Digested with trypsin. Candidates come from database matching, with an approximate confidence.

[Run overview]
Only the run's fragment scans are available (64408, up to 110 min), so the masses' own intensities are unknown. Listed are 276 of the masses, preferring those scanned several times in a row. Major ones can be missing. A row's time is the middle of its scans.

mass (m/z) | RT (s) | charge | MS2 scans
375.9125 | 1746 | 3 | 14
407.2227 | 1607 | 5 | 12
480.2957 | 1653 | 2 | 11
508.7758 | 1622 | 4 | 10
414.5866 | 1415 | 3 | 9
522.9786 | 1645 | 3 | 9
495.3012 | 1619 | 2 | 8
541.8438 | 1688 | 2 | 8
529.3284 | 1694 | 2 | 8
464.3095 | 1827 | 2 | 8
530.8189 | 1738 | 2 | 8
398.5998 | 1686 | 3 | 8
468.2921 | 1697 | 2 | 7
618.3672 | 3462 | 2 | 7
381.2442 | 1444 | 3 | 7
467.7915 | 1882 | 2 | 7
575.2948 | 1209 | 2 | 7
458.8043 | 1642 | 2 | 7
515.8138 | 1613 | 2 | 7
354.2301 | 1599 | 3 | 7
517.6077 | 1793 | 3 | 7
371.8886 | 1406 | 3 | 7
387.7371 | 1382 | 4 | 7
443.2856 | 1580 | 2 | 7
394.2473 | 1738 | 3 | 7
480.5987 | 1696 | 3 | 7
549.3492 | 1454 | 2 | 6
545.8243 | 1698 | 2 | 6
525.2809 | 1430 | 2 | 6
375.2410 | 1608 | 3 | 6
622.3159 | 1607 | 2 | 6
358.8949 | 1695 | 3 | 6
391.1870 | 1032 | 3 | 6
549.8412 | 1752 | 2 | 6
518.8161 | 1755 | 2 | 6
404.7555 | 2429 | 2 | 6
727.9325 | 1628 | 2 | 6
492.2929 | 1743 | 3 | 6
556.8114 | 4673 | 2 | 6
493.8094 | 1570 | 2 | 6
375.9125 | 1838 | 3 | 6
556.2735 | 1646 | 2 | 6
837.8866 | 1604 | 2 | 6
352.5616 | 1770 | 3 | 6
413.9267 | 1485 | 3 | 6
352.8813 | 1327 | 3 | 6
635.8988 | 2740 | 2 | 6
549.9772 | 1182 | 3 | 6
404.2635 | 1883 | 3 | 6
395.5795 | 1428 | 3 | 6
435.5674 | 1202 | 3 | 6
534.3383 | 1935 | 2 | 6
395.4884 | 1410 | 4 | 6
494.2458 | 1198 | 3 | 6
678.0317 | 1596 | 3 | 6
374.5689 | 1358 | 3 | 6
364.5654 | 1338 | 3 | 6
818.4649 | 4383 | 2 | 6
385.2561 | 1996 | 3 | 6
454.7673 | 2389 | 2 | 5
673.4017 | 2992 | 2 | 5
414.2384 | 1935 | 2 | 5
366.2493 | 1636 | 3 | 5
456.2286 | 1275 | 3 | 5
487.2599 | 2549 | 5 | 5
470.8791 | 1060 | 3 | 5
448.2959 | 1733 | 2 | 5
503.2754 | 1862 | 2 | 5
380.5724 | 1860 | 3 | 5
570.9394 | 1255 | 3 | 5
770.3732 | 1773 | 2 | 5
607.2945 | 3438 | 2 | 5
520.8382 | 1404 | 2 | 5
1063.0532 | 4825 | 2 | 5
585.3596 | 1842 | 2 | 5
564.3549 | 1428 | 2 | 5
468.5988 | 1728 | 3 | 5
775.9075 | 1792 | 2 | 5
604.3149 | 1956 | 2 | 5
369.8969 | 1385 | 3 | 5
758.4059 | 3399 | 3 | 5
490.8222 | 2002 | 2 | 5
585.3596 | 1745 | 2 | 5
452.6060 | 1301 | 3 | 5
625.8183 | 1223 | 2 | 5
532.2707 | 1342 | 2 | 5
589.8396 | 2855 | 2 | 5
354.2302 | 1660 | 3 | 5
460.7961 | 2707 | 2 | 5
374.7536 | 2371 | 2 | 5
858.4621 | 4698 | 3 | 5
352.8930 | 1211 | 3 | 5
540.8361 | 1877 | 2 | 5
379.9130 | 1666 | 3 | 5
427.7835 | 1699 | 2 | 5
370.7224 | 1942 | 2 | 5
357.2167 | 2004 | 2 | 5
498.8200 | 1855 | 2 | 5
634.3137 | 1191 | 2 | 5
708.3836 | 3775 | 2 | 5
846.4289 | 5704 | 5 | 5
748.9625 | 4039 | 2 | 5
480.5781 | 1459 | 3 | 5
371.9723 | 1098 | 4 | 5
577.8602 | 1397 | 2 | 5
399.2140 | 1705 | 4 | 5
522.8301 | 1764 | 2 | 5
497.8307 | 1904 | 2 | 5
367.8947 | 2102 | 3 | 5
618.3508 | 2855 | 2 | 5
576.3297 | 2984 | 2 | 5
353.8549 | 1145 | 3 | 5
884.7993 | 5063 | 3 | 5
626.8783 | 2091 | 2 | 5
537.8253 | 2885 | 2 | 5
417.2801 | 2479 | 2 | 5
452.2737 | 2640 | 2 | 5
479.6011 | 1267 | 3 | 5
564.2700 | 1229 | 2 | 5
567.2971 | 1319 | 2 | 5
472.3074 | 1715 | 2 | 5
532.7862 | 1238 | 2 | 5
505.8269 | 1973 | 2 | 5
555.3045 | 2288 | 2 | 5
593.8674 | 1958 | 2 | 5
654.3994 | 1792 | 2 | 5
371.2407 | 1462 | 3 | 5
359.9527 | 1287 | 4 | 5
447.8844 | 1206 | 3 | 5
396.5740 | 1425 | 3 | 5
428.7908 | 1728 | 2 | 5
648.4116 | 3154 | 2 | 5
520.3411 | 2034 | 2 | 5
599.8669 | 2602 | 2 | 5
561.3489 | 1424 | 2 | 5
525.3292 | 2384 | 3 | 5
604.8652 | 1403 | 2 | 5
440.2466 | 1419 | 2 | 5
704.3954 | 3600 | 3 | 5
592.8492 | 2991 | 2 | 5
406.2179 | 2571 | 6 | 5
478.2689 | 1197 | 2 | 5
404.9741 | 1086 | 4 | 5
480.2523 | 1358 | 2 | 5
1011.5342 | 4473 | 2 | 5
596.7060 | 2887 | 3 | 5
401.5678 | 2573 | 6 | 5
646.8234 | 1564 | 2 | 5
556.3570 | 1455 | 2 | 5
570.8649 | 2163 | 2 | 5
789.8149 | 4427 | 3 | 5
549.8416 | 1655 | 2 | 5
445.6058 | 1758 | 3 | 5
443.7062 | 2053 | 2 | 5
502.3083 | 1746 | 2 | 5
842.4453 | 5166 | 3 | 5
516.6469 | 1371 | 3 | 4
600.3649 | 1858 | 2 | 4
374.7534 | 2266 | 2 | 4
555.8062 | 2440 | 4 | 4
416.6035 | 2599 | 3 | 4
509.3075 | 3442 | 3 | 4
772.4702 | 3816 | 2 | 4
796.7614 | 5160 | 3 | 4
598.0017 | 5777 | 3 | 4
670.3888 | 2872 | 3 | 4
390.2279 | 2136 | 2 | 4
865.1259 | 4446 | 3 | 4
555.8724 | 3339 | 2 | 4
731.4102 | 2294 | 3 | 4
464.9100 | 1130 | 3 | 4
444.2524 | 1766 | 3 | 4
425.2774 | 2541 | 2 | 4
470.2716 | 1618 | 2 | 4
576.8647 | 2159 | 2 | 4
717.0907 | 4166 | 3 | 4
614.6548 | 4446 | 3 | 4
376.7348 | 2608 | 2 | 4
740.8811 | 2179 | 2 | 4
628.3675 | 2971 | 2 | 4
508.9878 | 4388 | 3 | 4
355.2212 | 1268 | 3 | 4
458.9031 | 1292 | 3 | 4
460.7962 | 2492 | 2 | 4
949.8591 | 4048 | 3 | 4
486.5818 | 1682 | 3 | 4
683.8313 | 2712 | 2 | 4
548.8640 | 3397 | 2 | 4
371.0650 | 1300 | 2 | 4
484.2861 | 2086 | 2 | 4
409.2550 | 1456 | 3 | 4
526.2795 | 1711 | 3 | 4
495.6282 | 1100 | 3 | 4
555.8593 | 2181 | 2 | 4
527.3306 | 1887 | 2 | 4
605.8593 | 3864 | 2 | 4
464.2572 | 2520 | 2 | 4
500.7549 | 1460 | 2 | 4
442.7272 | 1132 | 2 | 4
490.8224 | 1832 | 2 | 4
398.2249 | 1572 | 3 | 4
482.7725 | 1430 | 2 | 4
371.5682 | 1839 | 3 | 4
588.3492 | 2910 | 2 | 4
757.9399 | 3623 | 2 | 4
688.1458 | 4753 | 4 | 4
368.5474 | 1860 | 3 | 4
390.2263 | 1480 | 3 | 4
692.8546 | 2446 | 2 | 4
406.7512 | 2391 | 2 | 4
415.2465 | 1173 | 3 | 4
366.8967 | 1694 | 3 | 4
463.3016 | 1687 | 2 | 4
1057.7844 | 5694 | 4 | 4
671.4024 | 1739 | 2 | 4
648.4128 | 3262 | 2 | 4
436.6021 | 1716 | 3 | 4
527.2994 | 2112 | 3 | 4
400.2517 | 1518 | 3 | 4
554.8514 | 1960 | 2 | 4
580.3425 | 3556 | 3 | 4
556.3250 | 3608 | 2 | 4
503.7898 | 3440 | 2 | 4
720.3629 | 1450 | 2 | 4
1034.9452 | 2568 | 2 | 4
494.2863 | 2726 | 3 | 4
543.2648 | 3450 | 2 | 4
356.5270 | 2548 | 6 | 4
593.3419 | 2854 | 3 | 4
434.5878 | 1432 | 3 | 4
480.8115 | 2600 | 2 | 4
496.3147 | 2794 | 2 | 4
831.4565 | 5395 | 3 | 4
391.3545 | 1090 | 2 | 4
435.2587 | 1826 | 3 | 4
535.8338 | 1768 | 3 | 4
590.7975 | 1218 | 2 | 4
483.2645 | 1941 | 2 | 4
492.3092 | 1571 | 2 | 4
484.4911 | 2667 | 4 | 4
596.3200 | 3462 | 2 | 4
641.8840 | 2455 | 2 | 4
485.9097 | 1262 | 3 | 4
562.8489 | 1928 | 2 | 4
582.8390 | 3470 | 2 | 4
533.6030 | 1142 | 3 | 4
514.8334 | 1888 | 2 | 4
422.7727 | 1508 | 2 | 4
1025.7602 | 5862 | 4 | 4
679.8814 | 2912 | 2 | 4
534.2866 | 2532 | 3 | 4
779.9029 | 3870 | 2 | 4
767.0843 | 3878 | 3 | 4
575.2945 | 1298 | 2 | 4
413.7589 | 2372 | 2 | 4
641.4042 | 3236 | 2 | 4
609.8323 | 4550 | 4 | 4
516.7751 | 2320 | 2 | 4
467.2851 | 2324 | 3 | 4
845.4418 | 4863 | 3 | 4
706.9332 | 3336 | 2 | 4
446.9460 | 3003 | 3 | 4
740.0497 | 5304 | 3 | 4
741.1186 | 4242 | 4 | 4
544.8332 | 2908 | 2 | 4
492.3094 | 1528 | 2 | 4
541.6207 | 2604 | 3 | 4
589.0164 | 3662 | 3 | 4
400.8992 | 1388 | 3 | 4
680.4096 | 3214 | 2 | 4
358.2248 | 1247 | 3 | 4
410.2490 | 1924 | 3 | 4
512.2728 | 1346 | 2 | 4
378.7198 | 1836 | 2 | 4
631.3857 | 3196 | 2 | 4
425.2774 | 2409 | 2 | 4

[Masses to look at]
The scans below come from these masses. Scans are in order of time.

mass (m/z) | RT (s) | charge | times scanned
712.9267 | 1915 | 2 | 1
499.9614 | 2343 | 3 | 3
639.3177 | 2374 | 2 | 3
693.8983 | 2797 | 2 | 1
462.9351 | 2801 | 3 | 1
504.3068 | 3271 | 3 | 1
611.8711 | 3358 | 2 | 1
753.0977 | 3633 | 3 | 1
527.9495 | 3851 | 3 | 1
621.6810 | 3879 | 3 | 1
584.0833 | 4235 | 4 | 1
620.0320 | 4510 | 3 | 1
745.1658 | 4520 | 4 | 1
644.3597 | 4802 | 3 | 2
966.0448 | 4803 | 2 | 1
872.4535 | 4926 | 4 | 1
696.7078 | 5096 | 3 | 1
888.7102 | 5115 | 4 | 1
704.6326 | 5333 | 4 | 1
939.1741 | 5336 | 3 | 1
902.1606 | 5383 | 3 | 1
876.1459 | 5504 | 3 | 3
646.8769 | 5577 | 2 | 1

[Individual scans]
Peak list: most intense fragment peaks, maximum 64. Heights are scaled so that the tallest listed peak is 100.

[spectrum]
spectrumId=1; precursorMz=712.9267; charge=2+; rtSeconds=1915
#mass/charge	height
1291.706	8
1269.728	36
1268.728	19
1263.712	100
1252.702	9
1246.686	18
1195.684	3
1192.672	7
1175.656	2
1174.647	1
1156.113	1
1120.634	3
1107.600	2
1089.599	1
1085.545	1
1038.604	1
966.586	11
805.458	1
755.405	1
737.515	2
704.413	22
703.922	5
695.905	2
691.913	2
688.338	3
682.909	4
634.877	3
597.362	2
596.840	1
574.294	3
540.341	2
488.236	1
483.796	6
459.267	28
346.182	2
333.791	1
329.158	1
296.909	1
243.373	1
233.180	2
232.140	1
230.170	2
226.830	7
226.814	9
Annotated peaks: {"232.14": "y2", "346.18": "y3", "459.27": "y4", "574.29": "y5", "688.34": "y6", "737.52": "b1", "966.59": "b3", "540.34": "b4^2+", "597.36": "b5^2+", "329.16": "y3-NH3", "703.92": "p-H2O^2+", "704.41": "p-NH3^2+"}
Shortlist:
- (+304.21)-K(+304.21)NDINGR (99%)

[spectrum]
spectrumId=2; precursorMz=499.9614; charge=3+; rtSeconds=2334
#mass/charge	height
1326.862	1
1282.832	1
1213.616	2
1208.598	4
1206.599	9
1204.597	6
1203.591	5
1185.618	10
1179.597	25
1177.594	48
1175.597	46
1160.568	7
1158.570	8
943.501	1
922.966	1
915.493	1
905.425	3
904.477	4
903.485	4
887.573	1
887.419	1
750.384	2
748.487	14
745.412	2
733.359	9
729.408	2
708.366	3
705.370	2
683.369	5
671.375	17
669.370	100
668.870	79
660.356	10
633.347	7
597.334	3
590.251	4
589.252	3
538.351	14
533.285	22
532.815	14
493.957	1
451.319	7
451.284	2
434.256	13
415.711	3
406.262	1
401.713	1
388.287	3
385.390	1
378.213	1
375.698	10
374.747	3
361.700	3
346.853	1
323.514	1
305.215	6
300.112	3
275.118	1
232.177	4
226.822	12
Annotated peaks: {"451.32": "y1", "538.35": "y2", "748.49": "y4", "374.75": "y4^2+", "532.82": "y6^2+", "434.26": "b1", "750.38": "b3", "375.70": "b3^2+", "733.36": "b3-NH3", "415.71": "b4-NH3^2+", "943.50": "b5-NH3", "406.26": "a1", "493.96": "p-H2O^3+", "305.22": "tag ion"}
Shortlist:
- (+304.21)-EC(+57.02)RPLSK(+304.21) (80%)

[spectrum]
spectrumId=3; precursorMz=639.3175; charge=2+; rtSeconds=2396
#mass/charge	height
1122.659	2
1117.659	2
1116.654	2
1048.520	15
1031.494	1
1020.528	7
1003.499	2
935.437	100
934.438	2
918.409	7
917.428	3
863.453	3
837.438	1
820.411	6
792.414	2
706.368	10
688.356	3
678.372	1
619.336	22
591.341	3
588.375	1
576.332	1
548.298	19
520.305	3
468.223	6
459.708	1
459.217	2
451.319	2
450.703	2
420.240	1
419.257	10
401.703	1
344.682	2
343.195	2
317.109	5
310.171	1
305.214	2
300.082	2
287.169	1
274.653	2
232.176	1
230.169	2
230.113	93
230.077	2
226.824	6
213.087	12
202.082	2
Annotated peaks: {"230.11": "y2", "343.20": "y3", "419.26": "b1", "548.30": "b2", "619.34": "b3", "706.37": "b4", "820.41": "b5", "935.44": "b6", "1048.52": "b7", "213.09": "y2-NH3", "688.36": "b4-H2O", "917.43": "b6-H2O", "918.41": "b6-NH3", "1031.49": "b7-NH3", "520.31": "a2", "591.34": "a3", "678.37": "a4", "792.41": "a5", "1020.53": "a7", "202.08": "int. SN", "230.08": "int. ND", "317.11": "int. SND", "305.21": "tag ion"}
Shortlist:
- (+304.21)-NQ(+0.98)ASNDLPN (75%)
- (+304.21)-N(+0.98)QASNDLPN (20%)
The fragments leave the site open.

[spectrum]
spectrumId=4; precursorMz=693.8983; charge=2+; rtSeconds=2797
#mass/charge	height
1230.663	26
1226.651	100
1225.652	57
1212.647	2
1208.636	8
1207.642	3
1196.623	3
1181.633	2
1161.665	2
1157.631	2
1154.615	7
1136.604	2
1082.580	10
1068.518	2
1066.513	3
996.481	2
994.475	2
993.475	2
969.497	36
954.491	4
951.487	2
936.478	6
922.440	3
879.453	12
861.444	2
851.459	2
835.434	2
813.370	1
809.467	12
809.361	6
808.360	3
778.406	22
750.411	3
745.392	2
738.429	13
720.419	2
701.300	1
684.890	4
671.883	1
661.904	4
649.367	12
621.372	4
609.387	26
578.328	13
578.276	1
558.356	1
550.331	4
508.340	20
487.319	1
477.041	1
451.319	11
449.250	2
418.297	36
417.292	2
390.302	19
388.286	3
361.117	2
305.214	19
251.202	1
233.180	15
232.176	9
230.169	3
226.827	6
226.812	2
Annotated peaks: {"451.32": "y1", "508.34": "y2", "609.39": "y3", "738.43": "y4", "809.47": "y5", "969.50": "y6", "418.30": "b1", "578.33": "b2", "649.37": "b3", "778.41": "b4", "879.45": "b5", "936.48": "b6", "720.42": "y4-H2O", "951.49": "y6-H2O", "861.44": "b5-H2O", "390.30": "a1", "550.33": "a2", "621.37": "a3", "750.41": "a4", "851.46": "a5", "684.89": "p-H2O^2+", "361.12": "int. C(+57.02)AE", "305.21": "tag ion"}
Shortlist:
- (+304.21)-IC(+57.02)AETGK(+304.21) (99%)

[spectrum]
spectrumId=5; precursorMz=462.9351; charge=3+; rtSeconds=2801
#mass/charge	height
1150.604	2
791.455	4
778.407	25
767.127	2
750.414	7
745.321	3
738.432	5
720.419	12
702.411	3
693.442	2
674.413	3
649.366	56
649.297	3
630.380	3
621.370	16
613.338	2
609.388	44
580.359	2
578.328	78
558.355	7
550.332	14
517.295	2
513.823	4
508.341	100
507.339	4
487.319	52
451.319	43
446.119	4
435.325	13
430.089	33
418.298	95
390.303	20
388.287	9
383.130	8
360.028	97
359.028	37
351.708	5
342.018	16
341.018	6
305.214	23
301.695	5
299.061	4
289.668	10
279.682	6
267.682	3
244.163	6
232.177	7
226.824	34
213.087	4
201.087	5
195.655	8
The same neutral mass as scan 4, in a different charge state and at about the same time. Shared peaks include scan 4's b1, b2, b3, b4, y1, y2, y3 and y4.
Annotated peaks: {"451.32": "y1", "508.34": "y2", "609.39": "y3", "738.43": "y4", "418.30": "b1", "578.33": "b2", "649.37": "b3", "778.41": "b4", "720.42": "y4-H2O", "791.46": "y5-H2O", "390.30": "a1", "550.33": "a2", "621.37": "a3", "750.41": "a4", "201.09": "int. AE", "305.21": "tag ion"}
Shortlist:
- (+304.21)-IC(+57.02)AETGK(+304.21) (99%)

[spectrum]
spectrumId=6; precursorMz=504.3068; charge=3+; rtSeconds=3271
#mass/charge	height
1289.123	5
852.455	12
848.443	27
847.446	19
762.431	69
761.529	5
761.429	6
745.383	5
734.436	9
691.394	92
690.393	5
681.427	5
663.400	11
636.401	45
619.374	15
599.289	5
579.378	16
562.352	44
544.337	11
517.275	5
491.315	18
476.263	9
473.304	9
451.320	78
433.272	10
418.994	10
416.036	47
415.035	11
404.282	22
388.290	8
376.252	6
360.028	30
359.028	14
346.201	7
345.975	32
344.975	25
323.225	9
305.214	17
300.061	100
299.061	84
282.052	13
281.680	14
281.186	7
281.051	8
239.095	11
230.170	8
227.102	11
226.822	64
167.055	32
Annotated peaks: {"451.32": "y1", "579.38": "y2", "636.40": "y3", "404.28": "b1", "491.32": "b2", "562.35": "b3", "691.39": "b4", "762.43": "b5", "281.68": "y2-NH3^2+", "619.37": "y3-NH3", "473.30": "b2-H2O", "544.34": "b3-H2O", "663.40": "a4", "734.44": "a5", "305.21": "tag ion"}
Shortlist:
- (+304.21)-VSAEALGQK(+304.21) (99%)

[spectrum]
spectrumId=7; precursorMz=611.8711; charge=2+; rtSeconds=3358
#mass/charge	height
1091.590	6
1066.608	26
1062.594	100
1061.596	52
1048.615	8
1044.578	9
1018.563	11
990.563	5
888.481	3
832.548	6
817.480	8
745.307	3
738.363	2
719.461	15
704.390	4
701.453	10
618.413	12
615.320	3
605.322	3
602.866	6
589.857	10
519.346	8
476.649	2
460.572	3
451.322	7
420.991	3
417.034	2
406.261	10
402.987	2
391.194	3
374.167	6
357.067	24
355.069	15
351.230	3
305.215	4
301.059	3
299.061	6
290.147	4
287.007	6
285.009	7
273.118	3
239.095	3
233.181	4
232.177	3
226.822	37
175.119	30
Annotated peaks: {"175.12": "y1", "290.15": "y2", "391.19": "y3", "605.32": "y5", "704.39": "y6", "817.48": "y7", "406.26": "b1", "519.35": "b2", "618.41": "b3", "719.46": "b4", "832.55": "b5", "1048.62": "b7", "273.12": "y2-NH3", "374.17": "y3-NH3", "701.45": "b4-H2O", "602.87": "p-H2O^2+", "305.22": "tag ion"}
Shortlist:
- (+304.21)-TIVTITDR (99%)

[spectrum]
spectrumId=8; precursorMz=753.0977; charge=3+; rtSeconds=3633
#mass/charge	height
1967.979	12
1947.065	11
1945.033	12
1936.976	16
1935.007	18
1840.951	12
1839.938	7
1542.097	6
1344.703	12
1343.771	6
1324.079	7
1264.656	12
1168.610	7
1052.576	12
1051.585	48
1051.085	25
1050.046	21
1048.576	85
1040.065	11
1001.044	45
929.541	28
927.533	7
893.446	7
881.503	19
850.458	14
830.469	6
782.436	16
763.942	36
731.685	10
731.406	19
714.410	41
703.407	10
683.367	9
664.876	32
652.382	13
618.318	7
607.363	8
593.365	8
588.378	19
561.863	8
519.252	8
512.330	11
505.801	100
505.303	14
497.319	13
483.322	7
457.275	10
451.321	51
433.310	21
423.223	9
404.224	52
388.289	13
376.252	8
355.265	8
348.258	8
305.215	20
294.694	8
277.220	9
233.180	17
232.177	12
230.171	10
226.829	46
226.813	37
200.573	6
Annotated peaks: {"404.22": "y4", "519.25": "y5", "618.32": "y6", "731.41": "y7", "830.47": "y8", "929.54": "y9", "1264.66": "y12", "497.32": "b4^2+", "607.36": "b6^2+", "664.88": "b7^2+", "714.41": "b8^2+", "763.94": "b9^2+", "927.53": "b12^2+", "305.22": "tag ion"}
Shortlist:
- (+304.21)-GK(+304.21)AQGYDVVIVDTAGR (99%)
Likely also present: (+304.21)-TYGGVVLNK(+304.21)EESDPPIDHK(+304.21), 4+, precursor 753.42. Ions: y1 451.32, y2 588.38, b4 683.37, y3 703.41, b5 782.44, b6 881.50

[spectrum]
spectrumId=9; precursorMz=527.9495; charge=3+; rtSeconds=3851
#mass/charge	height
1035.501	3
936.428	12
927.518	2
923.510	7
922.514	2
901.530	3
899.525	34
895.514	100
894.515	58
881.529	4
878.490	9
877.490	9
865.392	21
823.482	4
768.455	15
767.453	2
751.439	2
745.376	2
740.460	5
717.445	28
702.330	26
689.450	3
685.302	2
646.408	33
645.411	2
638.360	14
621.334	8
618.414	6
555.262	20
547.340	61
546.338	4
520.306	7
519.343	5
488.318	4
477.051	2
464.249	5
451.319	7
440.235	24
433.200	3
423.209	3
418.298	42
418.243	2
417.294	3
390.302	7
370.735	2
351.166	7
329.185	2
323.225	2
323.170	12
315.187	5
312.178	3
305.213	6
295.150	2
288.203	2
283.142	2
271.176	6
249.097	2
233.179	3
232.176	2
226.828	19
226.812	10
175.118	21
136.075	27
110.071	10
Annotated peaks: {"175.12": "y1", "312.18": "y2", "440.24": "y3", "555.26": "y4", "702.33": "y5", "865.39": "y6", "433.20": "y6^2+", "936.43": "y7", "1035.50": "y8", "418.30": "b1", "547.34": "b2", "646.41": "b3", "717.45": "b4", "295.15": "y2-NH3", "423.21": "y3-NH3", "685.30": "y5-NH3", "390.30": "a1", "519.34": "a2", "618.41": "a3", "689.45": "a4", "110.07": "imm(H)", "136.08": "imm(Y)", "305.21": "tag ion"}
Shortlist:
- (+304.21)-LEVAYFDQHR (99%)

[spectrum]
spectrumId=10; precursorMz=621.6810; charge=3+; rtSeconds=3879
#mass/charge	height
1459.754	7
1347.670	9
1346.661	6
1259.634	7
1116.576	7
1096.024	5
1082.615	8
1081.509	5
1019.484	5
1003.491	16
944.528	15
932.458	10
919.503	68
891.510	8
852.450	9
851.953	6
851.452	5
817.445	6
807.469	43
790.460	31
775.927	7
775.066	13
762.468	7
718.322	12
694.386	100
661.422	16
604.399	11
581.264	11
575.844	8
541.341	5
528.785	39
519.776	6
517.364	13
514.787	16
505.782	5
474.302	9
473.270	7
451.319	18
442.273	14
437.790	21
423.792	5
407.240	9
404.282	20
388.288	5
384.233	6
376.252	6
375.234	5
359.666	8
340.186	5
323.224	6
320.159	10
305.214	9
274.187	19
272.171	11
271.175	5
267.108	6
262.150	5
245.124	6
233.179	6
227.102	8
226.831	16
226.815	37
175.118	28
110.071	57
Annotated peaks: {"175.12": "y1", "262.15": "y2", "375.23": "y3", "474.30": "y4", "694.39": "y6", "807.47": "y7", "944.53": "y8", "1259.63": "y11", "1346.66": "y12", "1459.75": "y13", "404.28": "b1", "517.36": "b2", "604.40": "b3", "661.42": "b4", "790.46": "b5", "919.50": "b6", "528.79": "b7^2+", "245.12": "y2-NH3", "519.78": "b7-H2O^2+", "762.47": "a5", "891.51": "a6", "267.11": "int. EH", "320.16": "int. GYV", "110.07": "imm(H)", "305.21": "tag ion", "1347.67": "y12 iso1"}
Shortlist:
- (+304.21)-VLSGEEHIGYVISR (99%)

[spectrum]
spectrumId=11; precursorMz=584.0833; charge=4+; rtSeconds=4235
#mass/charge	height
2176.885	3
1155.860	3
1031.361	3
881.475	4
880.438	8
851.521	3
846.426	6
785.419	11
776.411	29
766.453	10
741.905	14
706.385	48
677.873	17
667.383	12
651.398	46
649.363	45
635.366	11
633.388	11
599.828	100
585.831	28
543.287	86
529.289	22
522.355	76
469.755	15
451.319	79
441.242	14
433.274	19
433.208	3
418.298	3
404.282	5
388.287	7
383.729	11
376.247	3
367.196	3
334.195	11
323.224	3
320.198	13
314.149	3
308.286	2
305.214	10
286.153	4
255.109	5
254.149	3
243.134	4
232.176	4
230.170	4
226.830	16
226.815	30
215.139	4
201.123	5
Annotated peaks: {"451.32": "y1", "522.36": "y2", "651.40": "y3", "851.52": "y5", "433.27": "b1", "667.38": "b3", "334.20": "b3^2+", "766.45": "b4", "383.73": "b4^2+", "881.48": "b5", "441.24": "b5^2+", "469.76": "b6^2+", "543.29": "b7^2+", "599.83": "b8^2+", "649.36": "b9^2+", "677.87": "b10^2+", "706.39": "b11^2+", "741.91": "b12^2+", "785.42": "b13^2+", "633.39": "y3-H2O", "776.41": "b13-H2O^2+", "201.12": "int. SL", "215.14": "int. LE-CO", "243.13": "int. LE", "433.21": "int. N(+0.98)GFL", "305.21": "tag ion"}
Shortlist:
- (+304.21)-QPHVN(+0.98)GFLVGGASLEAK(+304.21) (99%)

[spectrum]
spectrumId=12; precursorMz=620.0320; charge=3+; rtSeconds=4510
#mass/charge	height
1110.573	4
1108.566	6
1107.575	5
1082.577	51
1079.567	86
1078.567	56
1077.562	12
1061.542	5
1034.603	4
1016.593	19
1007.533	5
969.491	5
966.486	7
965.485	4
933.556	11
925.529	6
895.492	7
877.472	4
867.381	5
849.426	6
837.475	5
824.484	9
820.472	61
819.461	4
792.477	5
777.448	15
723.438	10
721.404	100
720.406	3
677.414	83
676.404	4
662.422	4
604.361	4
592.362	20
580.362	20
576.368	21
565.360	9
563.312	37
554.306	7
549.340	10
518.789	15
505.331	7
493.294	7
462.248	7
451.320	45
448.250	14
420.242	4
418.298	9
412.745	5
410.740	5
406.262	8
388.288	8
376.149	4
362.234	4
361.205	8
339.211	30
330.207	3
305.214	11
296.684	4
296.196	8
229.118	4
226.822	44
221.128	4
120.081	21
Annotated peaks: {"451.32": "y1", "580.36": "y2", "677.41": "y3", "339.21": "y3^2+", "824.48": "y4", "412.75": "y4^2+", "925.53": "y5", "406.26": "b1", "493.29": "b2", "592.36": "b3", "721.40": "b4", "820.47": "b5", "933.56": "b6", "1034.60": "b7", "330.21": "y3-H2O^2+", "1016.59": "b7-H2O", "792.48": "a5", "229.12": "int. VE", "120.08": "imm(F)", "305.21": "tag ion"}
Shortlist:
- (+304.21)-TSVEVITFPEK(+304.21) (99%)

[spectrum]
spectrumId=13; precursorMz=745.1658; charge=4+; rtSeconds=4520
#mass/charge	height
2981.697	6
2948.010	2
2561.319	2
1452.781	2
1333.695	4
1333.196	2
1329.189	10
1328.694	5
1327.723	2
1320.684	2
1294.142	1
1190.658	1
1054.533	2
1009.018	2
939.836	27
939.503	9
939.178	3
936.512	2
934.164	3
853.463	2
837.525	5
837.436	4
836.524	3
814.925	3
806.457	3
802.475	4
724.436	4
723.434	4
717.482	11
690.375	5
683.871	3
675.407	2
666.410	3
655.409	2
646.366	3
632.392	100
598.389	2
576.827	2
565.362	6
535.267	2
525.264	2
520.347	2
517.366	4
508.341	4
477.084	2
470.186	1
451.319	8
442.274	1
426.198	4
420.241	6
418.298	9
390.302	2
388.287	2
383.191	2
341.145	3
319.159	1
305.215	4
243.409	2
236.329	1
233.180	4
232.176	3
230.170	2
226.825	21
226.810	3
Annotated peaks: {"451.32": "y1", "508.34": "y2", "655.41": "y3", "802.48": "y4", "675.41": "y6^2+", "806.46": "y8^2+", "853.46": "y14^3+", "420.24": "b1", "535.27": "b2", "576.83": "b5^2+", "683.87": "b7^2+", "814.93": "b9^2+", "305.22": "tag ion"}
Shortlist:
- (+304.21)-N(+0.98)DQGK(+304.21)VDFDK(+304.21)DFFGK(+304.21) (90%)

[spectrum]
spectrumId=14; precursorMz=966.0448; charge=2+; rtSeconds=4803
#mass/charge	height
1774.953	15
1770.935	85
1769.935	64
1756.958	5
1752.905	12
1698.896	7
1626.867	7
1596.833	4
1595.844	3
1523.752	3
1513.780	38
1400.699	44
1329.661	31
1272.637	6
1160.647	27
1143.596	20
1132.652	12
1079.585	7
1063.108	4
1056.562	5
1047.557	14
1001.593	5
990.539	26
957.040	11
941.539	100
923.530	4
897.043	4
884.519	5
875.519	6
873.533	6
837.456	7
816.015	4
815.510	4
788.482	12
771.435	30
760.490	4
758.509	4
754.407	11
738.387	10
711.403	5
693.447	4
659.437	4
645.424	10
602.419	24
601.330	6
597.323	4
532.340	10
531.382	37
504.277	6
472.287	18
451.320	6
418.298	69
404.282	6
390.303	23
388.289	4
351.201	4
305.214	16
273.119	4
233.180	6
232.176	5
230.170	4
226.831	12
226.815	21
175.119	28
Annotated peaks: {"175.12": "y1", "504.28": "y4", "771.44": "y7", "884.52": "y8", "941.54": "y9", "1056.56": "y10", "1143.60": "y11", "1272.64": "y12", "1329.66": "y13", "1400.70": "y14", "1513.78": "y15", "418.30": "b1", "531.38": "b2", "602.42": "b3", "659.44": "b4", "788.48": "b5", "875.52": "b6", "990.54": "b7", "1047.56": "b8", "1160.65": "b9", "1756.96": "b15", "273.12": "y2-NH3", "754.41": "y7-NH3", "923.53": "y9-H2O", "390.30": "a1", "760.49": "a5", "1132.65": "a9", "957.04": "p-H2O^2+", "597.32": "int. PGITID", "305.21": "tag ion"}
Shortlist:
- (+304.21)-LIAGESDGLPGITIDR (99%)

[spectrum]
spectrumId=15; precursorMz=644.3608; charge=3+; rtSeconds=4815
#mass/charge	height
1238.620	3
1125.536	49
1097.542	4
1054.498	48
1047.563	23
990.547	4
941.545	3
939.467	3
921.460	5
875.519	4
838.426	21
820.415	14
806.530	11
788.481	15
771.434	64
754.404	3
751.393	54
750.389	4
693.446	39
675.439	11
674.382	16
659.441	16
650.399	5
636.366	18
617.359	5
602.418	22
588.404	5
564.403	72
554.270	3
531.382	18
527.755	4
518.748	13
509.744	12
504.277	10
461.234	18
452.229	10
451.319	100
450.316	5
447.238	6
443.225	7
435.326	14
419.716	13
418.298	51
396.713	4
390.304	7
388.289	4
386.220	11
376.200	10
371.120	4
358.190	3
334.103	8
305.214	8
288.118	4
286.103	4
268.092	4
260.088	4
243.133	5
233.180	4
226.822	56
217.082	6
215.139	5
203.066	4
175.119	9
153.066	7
Same neutral mass as scan 14, in a different charge state and at about the same time. The peaks in common include scan 14's b5, b6, b7, b8, y1, y4, y7 and y9.
Annotated peaks: {"175.12": "y1", "504.28": "y4", "617.36": "y5", "674.38": "y6", "771.43": "y7", "386.22": "y7^2+", "941.55": "y9", "418.30": "b1", "531.38": "b2", "602.42": "b3", "659.44": "b4", "788.48": "b5", "875.52": "b6", "990.55": "b7", "1047.56": "b8", "754.40": "y7-NH3", "390.30": "a1", "260.09": "int. SDG", "305.21": "tag ion"}
Shortlist:
- (+304.21)-LIAGESDGLPGITIDR (99%)

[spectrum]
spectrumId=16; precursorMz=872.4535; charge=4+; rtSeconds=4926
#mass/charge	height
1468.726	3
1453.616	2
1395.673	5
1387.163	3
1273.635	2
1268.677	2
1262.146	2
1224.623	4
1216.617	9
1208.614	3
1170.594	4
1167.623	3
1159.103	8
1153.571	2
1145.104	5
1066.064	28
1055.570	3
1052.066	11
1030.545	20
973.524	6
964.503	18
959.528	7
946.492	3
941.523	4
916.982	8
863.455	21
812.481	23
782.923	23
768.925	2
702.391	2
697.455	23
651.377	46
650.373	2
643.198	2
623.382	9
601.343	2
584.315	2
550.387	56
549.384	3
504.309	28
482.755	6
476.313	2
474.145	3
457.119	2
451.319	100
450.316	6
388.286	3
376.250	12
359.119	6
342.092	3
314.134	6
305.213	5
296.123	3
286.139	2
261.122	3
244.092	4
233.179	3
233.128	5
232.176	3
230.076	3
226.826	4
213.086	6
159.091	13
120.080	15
Annotated peaks: {"451.32": "y1", "550.39": "y2", "697.46": "y3", "812.48": "y4", "941.52": "y5", "1055.57": "y6", "1170.59": "y7", "1262.15": "y19^2+", "376.25": "b1", "504.31": "b2", "651.38": "b3", "863.46": "b5", "964.50": "b6", "1224.62": "b8", "782.92": "b11^2+", "916.98": "b14^2+", "973.52": "b15^2+", "1030.55": "b16^2+", "1066.06": "b17^2+", "1159.10": "b18^2+", "1216.62": "b19^2+", "1273.64": "b20^2+", "1395.67": "b22^2+", "1153.57": "y7-NH3", "946.49": "b6-H2O", "1387.16": "b22-NH3^2+", "476.31": "a2", "623.38": "a3", "213.09": "int. PD", "230.08": "int. DN", "233.13": "int. PY-CO", "244.09": "int. NE", "261.12": "int. PY", "296.12": "int. PDT-H2O", "314.13": "int. PDT", "359.12": "int. DNE", "474.15": "int. DNED", "601.34": "int. PYIAR", "120.08": "imm(F)", "159.09": "imm(W)", "305.21": "tag ion"}
Shortlist:
- (+304.21)-AQFPDTPYIARPGNINAWDNEDFVK(+304.21) (99%)

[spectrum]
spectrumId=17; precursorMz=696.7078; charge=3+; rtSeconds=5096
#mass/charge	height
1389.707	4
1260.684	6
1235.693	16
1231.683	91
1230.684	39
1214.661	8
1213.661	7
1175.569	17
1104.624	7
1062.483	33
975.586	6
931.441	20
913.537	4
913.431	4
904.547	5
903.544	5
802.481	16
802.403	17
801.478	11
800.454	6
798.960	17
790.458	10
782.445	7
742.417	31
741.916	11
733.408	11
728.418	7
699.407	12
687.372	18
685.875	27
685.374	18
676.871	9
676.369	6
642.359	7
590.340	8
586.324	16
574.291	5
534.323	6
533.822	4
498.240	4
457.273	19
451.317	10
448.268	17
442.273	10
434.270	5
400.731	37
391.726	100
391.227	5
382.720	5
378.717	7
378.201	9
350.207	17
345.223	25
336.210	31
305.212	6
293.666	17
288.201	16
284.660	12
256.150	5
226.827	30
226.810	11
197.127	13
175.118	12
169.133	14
Annotated peaks: {"175.12": "y1", "288.20": "y2", "345.22": "y3", "574.29": "y5", "687.37": "y6", "802.40": "y7", "931.44": "y8", "1062.48": "y9", "1175.57": "y10", "1389.71": "y12", "442.27": "b1", "586.32": "b3", "293.67": "b3^2+", "699.41": "b4", "350.21": "b4^2+", "800.45": "b5", "400.73": "b5^2+", "913.54": "b6", "457.27": "b6^2+", "913.43": "y8-H2O", "256.15": "b2-H2O^2+", "284.66": "b3-H2O^2+", "782.45": "b5-H2O", "391.73": "b5-H2O^2+", "448.27": "b6-H2O^2+", "305.21": "tag ion"}
Shortlist:
- (+304.21)-HSGITLLMEDLNDGLR (99%)
Likely also present: (+304.21)-GIDTVLAELR, 2+, precursor 695.91. Ions: b3 590.34, b5 790.46, y7 801.48, b6 903.54

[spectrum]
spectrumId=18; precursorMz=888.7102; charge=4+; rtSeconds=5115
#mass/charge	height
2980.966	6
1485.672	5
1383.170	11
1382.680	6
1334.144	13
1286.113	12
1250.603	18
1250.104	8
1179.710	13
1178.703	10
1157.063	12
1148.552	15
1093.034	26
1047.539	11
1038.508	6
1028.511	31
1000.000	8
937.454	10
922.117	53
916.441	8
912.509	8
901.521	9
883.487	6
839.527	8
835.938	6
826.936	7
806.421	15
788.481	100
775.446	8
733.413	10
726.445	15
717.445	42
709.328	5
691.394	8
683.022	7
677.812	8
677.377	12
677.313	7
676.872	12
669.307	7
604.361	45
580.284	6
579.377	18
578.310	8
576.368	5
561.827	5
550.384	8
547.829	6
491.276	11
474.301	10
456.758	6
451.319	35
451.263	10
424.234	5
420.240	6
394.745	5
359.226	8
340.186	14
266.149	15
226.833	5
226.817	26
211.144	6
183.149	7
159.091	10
Annotated peaks: {"474.30": "y4", "901.52": "y8", "451.26": "y8^2+", "826.94": "y15^2+", "1000.00": "y19^2+", "1028.51": "y20^2+", "1093.03": "y21^2+", "1157.06": "y22^2+", "1250.10": "y23^2+", "1334.14": "y25^2+", "1382.68": "y26^2+", "922.12": "y26^3+", "420.24": "b1", "491.28": "b2", "604.36": "b3", "717.45": "b4", "788.48": "b5", "1148.55": "y22-NH3^2+", "576.37": "a3", "266.15": "int. APP", "580.28": "int. PPAWQ", "709.33": "int. PPAWQE", "159.09": "imm(W)", "1250.60": "y23^2+ iso1", "1383.17": "y26^2+ iso1"}
Shortlist:
- (+304.21)-DALLAPPAWQEGGSMAHLLGTDDVGRDVLSR (90%)
Likely also present: (+304.21)-SGEIDMTNNSMPIELFQK(+304.21), 3+, precursor 888.13. Ions: y1 451.32, b3 578.31, y2 579.38, b4 691.39, y3 726.45, b5 806.42, y4 839.53, b6 937.45, b7 1038.51, y7 1178.70

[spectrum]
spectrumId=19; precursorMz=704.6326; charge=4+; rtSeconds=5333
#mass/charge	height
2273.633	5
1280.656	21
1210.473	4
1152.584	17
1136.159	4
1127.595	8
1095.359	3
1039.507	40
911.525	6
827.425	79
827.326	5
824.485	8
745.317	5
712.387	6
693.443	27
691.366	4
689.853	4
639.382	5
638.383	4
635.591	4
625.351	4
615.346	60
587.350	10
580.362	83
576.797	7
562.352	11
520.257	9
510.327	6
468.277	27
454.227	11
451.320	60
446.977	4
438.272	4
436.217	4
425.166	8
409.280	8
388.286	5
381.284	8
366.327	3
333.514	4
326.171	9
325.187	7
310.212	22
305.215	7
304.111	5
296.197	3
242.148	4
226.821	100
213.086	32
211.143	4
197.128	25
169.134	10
Annotated peaks: {"451.32": "y1", "580.36": "y2", "693.44": "y3", "824.49": "y4", "911.53": "y5", "1127.60": "y7", "468.28": "b1", "615.35": "b2", "827.43": "b4", "1039.51": "b6", "1152.58": "b7", "1280.66": "b8", "562.35": "y2-H2O", "587.35": "a2", "169.13": "int. PV-CO", "197.13": "int. PV", "213.09": "int. PD", "242.15": "int. LQ", "304.11": "int. TDS", "310.21": "int. PVI", "325.19": "int. QPV", "326.17": "int. PDL", "409.28": "int. PVIV", "425.17": "int. PDPD", "438.27": "int. LQPV", "454.23": "int. PDLQ", "510.33": "int. PVIVT", "625.35": "int. PVIVTD", "305.22": "tag ion"}
Shortlist:
- (+304.21)-YFPDPDLQPVIVTDSMIEK(+304.21) (99%)

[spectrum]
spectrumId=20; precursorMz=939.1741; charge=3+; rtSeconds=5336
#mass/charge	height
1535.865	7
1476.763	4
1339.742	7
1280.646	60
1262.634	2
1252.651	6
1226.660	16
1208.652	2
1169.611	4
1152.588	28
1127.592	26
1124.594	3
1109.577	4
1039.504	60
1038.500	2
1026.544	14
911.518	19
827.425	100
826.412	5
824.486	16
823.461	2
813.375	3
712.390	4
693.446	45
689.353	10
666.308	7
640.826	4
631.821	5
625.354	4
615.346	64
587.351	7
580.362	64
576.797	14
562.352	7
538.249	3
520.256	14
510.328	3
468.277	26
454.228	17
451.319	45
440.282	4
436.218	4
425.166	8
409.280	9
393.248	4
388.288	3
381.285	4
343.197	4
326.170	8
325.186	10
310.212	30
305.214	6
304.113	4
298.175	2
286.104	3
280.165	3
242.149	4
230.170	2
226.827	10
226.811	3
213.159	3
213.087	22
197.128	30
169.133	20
The same neutral mass as scan 19, in a different charge state and at about the same time. The peaks in common include that scan's b7, b8, y1, y2, y3, y4, y5 and y7.
Annotated peaks: {"451.32": "y1", "580.36": "y2", "693.45": "y3", "824.49": "y4", "911.52": "y5", "1026.54": "y6", "1127.59": "y7", "1226.66": "y8", "1339.74": "y9", "1535.87": "y11", "468.28": "b1", "615.35": "b2", "827.43": "b4", "1039.50": "b6", "1152.59": "b7", "1280.65": "b8", "1476.76": "b10", "562.35": "y2-H2O", "1109.58": "y7-H2O", "1208.65": "y8-H2O", "823.46": "y12-H2O^2+", "1262.63": "b8-H2O", "440.28": "a1", "587.35": "a2", "1124.59": "a7", "1252.65": "a8", "169.13": "int. PV-CO", "197.13": "int. PV", "213.09": "int. PD", "213.16": "int. VI", "242.15": "int. LQ", "286.10": "int. TDS-H2O", "304.11": "int. TDS", "310.21": "int. PVI", "325.19": "int. QPV", "326.17": "int. PDL", "409.28": "int. PVIV", "425.17": "int. PDPD", "454.23": "int. PDLQ", "510.33": "int. PVIVT", "538.25": "int. PDPDL", "625.35": "int. PVIVTD", "666.31": "int. PDPDLQ", "305.21": "tag ion"}
Shortlist:
- (+304.21)-YFPDPDLQPVIVTDSMIEK(+304.21) (99%)

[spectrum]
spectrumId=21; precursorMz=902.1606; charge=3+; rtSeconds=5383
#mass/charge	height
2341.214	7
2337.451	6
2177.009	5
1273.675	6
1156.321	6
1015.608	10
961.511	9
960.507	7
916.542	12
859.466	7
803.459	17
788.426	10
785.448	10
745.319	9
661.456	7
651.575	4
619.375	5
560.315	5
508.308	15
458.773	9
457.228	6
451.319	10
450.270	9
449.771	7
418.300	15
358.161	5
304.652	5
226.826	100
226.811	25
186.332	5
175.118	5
Annotated peaks: {"175.12": "y1", "560.32": "y5", "788.43": "y7", "859.47": "y8", "960.51": "y9", "1273.68": "y12", "418.30": "b1", "803.46": "b6", "916.54": "b7", "1015.61": "b8", "785.45": "b6-H2O", "961.51": "y9 iso1"}
Shortlist:
- (+304.21)-LPSGGSIVIDSTEALTAIDINSAR (90%)

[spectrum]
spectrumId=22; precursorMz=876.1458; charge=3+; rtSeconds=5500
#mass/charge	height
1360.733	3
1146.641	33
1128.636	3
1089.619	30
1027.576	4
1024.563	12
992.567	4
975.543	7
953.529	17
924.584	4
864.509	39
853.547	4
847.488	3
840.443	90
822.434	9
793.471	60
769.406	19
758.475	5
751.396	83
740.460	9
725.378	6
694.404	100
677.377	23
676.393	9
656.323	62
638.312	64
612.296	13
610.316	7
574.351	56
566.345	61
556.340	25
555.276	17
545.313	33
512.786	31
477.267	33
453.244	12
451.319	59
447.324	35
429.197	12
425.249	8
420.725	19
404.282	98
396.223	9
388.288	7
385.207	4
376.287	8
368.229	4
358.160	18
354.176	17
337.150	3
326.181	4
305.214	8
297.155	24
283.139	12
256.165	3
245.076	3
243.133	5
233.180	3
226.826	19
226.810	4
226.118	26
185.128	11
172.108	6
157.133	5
Annotated peaks: {"451.32": "y1", "566.35": "y2", "694.40": "y3", "793.47": "y4", "864.51": "y5", "992.57": "y6", "1089.62": "y7", "545.31": "y7^2+", "1146.64": "y8", "1360.73": "y10", "404.28": "b1", "555.28": "b2", "656.32": "b3", "769.41": "b4", "840.44": "b5", "953.53": "b6", "1024.56": "b7", "676.39": "y3-H2O", "677.38": "y3-NH3", "847.49": "y5-NH3", "975.54": "y6-NH3", "1128.64": "y8-H2O", "1027.58": "y17-H2O^2+", "638.31": "b3-H2O", "751.40": "b4-H2O", "822.43": "b5-H2O", "376.29": "a1", "157.13": "int. LA-CO", "185.13": "int. LA", "226.12": "int. PQ", "243.13": "int. LE", "245.08": "int. ED", "256.17": "int. ALA", "283.14": "int. GPQ", "297.16": "int. PQA", "354.18": "int. GPQA", "358.16": "int. LED", "396.22": "int. PQAV", "429.20": "int. ALED", "305.21": "tag ion"}
Shortlist:
- (+304.21)-VC(+47.98)TLALALEDVGPQAVQDK(+304.21) (90%)

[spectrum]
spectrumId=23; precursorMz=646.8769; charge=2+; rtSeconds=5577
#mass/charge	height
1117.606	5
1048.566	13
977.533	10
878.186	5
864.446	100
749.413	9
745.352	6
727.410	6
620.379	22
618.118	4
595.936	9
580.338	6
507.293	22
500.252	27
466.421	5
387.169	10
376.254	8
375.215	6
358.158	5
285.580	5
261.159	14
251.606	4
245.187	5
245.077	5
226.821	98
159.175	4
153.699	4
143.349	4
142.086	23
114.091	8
Annotated peaks: {"245.19": "y2", "376.25": "b1", "507.29": "b2", "620.38": "b3", "749.41": "b4", "864.45": "b5", "977.53": "b6", "1048.57": "b7", "114.09": "y1-H2O", "245.08": "int. ED"}
Shortlist:
- (+304.21)-AMLEDIAIL (99%)

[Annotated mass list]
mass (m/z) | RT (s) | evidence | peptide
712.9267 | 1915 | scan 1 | (+304.21)-K(+304.21)NDINGR
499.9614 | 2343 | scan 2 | (+304.21)-EC(+57.02)RPLSK(+304.21) (uncertain)
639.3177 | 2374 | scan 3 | (+304.21)-NQ(+0.98)ASNDLPN (site uncertain)
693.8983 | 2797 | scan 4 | (+304.21)-IC(+57.02)AETGK(+304.21)
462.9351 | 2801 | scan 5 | (+304.21)-IC(+57.02)AETGK(+304.21)
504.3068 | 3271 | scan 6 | (+304.21)-VSAEALGQK(+304.21)
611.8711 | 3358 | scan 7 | (+304.21)-TIVTITDR
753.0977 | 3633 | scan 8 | (+304.21)-GK(+304.21)AQGYDVVIVDTAGR
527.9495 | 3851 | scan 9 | (+304.21)-LEVAYFDQHR
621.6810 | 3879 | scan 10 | (+304.21)-VLSGEEHIGYVISR
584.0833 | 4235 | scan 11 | (+304.21)-QPHVN(+0.98)GFLVGGASLEAK(+304.21)
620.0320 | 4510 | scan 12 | (+304.21)-TSVEVITFPEK(+304.21)
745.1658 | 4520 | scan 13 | (+304.21)-N(+0.98)DQGK(+304.21)VDFDK(+304.21)DFFGK(+304.21)
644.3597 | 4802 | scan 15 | (+304.21)-LIAGESDGLPGITIDR
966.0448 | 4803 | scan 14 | (+304.21)-LIAGESDGLPGITIDR
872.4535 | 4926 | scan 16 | (+304.21)-AQFPDTPYIARPGNINAWDNEDFVK(+304.21)
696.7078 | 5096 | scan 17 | (+304.21)-HSGITLLMEDLNDGLR
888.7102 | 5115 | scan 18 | (+304.21)-DALLAPPAWQEGGSMAHLLGTDDVGRDVLSR
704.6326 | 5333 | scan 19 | (+304.21)-YFPDPDLQPVIVTDSMIEK(+304.21)
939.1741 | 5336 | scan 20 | (+304.21)-YFPDPDLQPVIVTDSMIEK(+304.21)
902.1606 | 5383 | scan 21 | (+304.21)-LPSGGSIVIDSTEALTAIDINSAR
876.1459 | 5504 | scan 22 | (+304.21)-VC(+47.98)TLALALEDVGPQAVQDK(+304.21)
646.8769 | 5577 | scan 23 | (+304.21)-AMLEDIAIL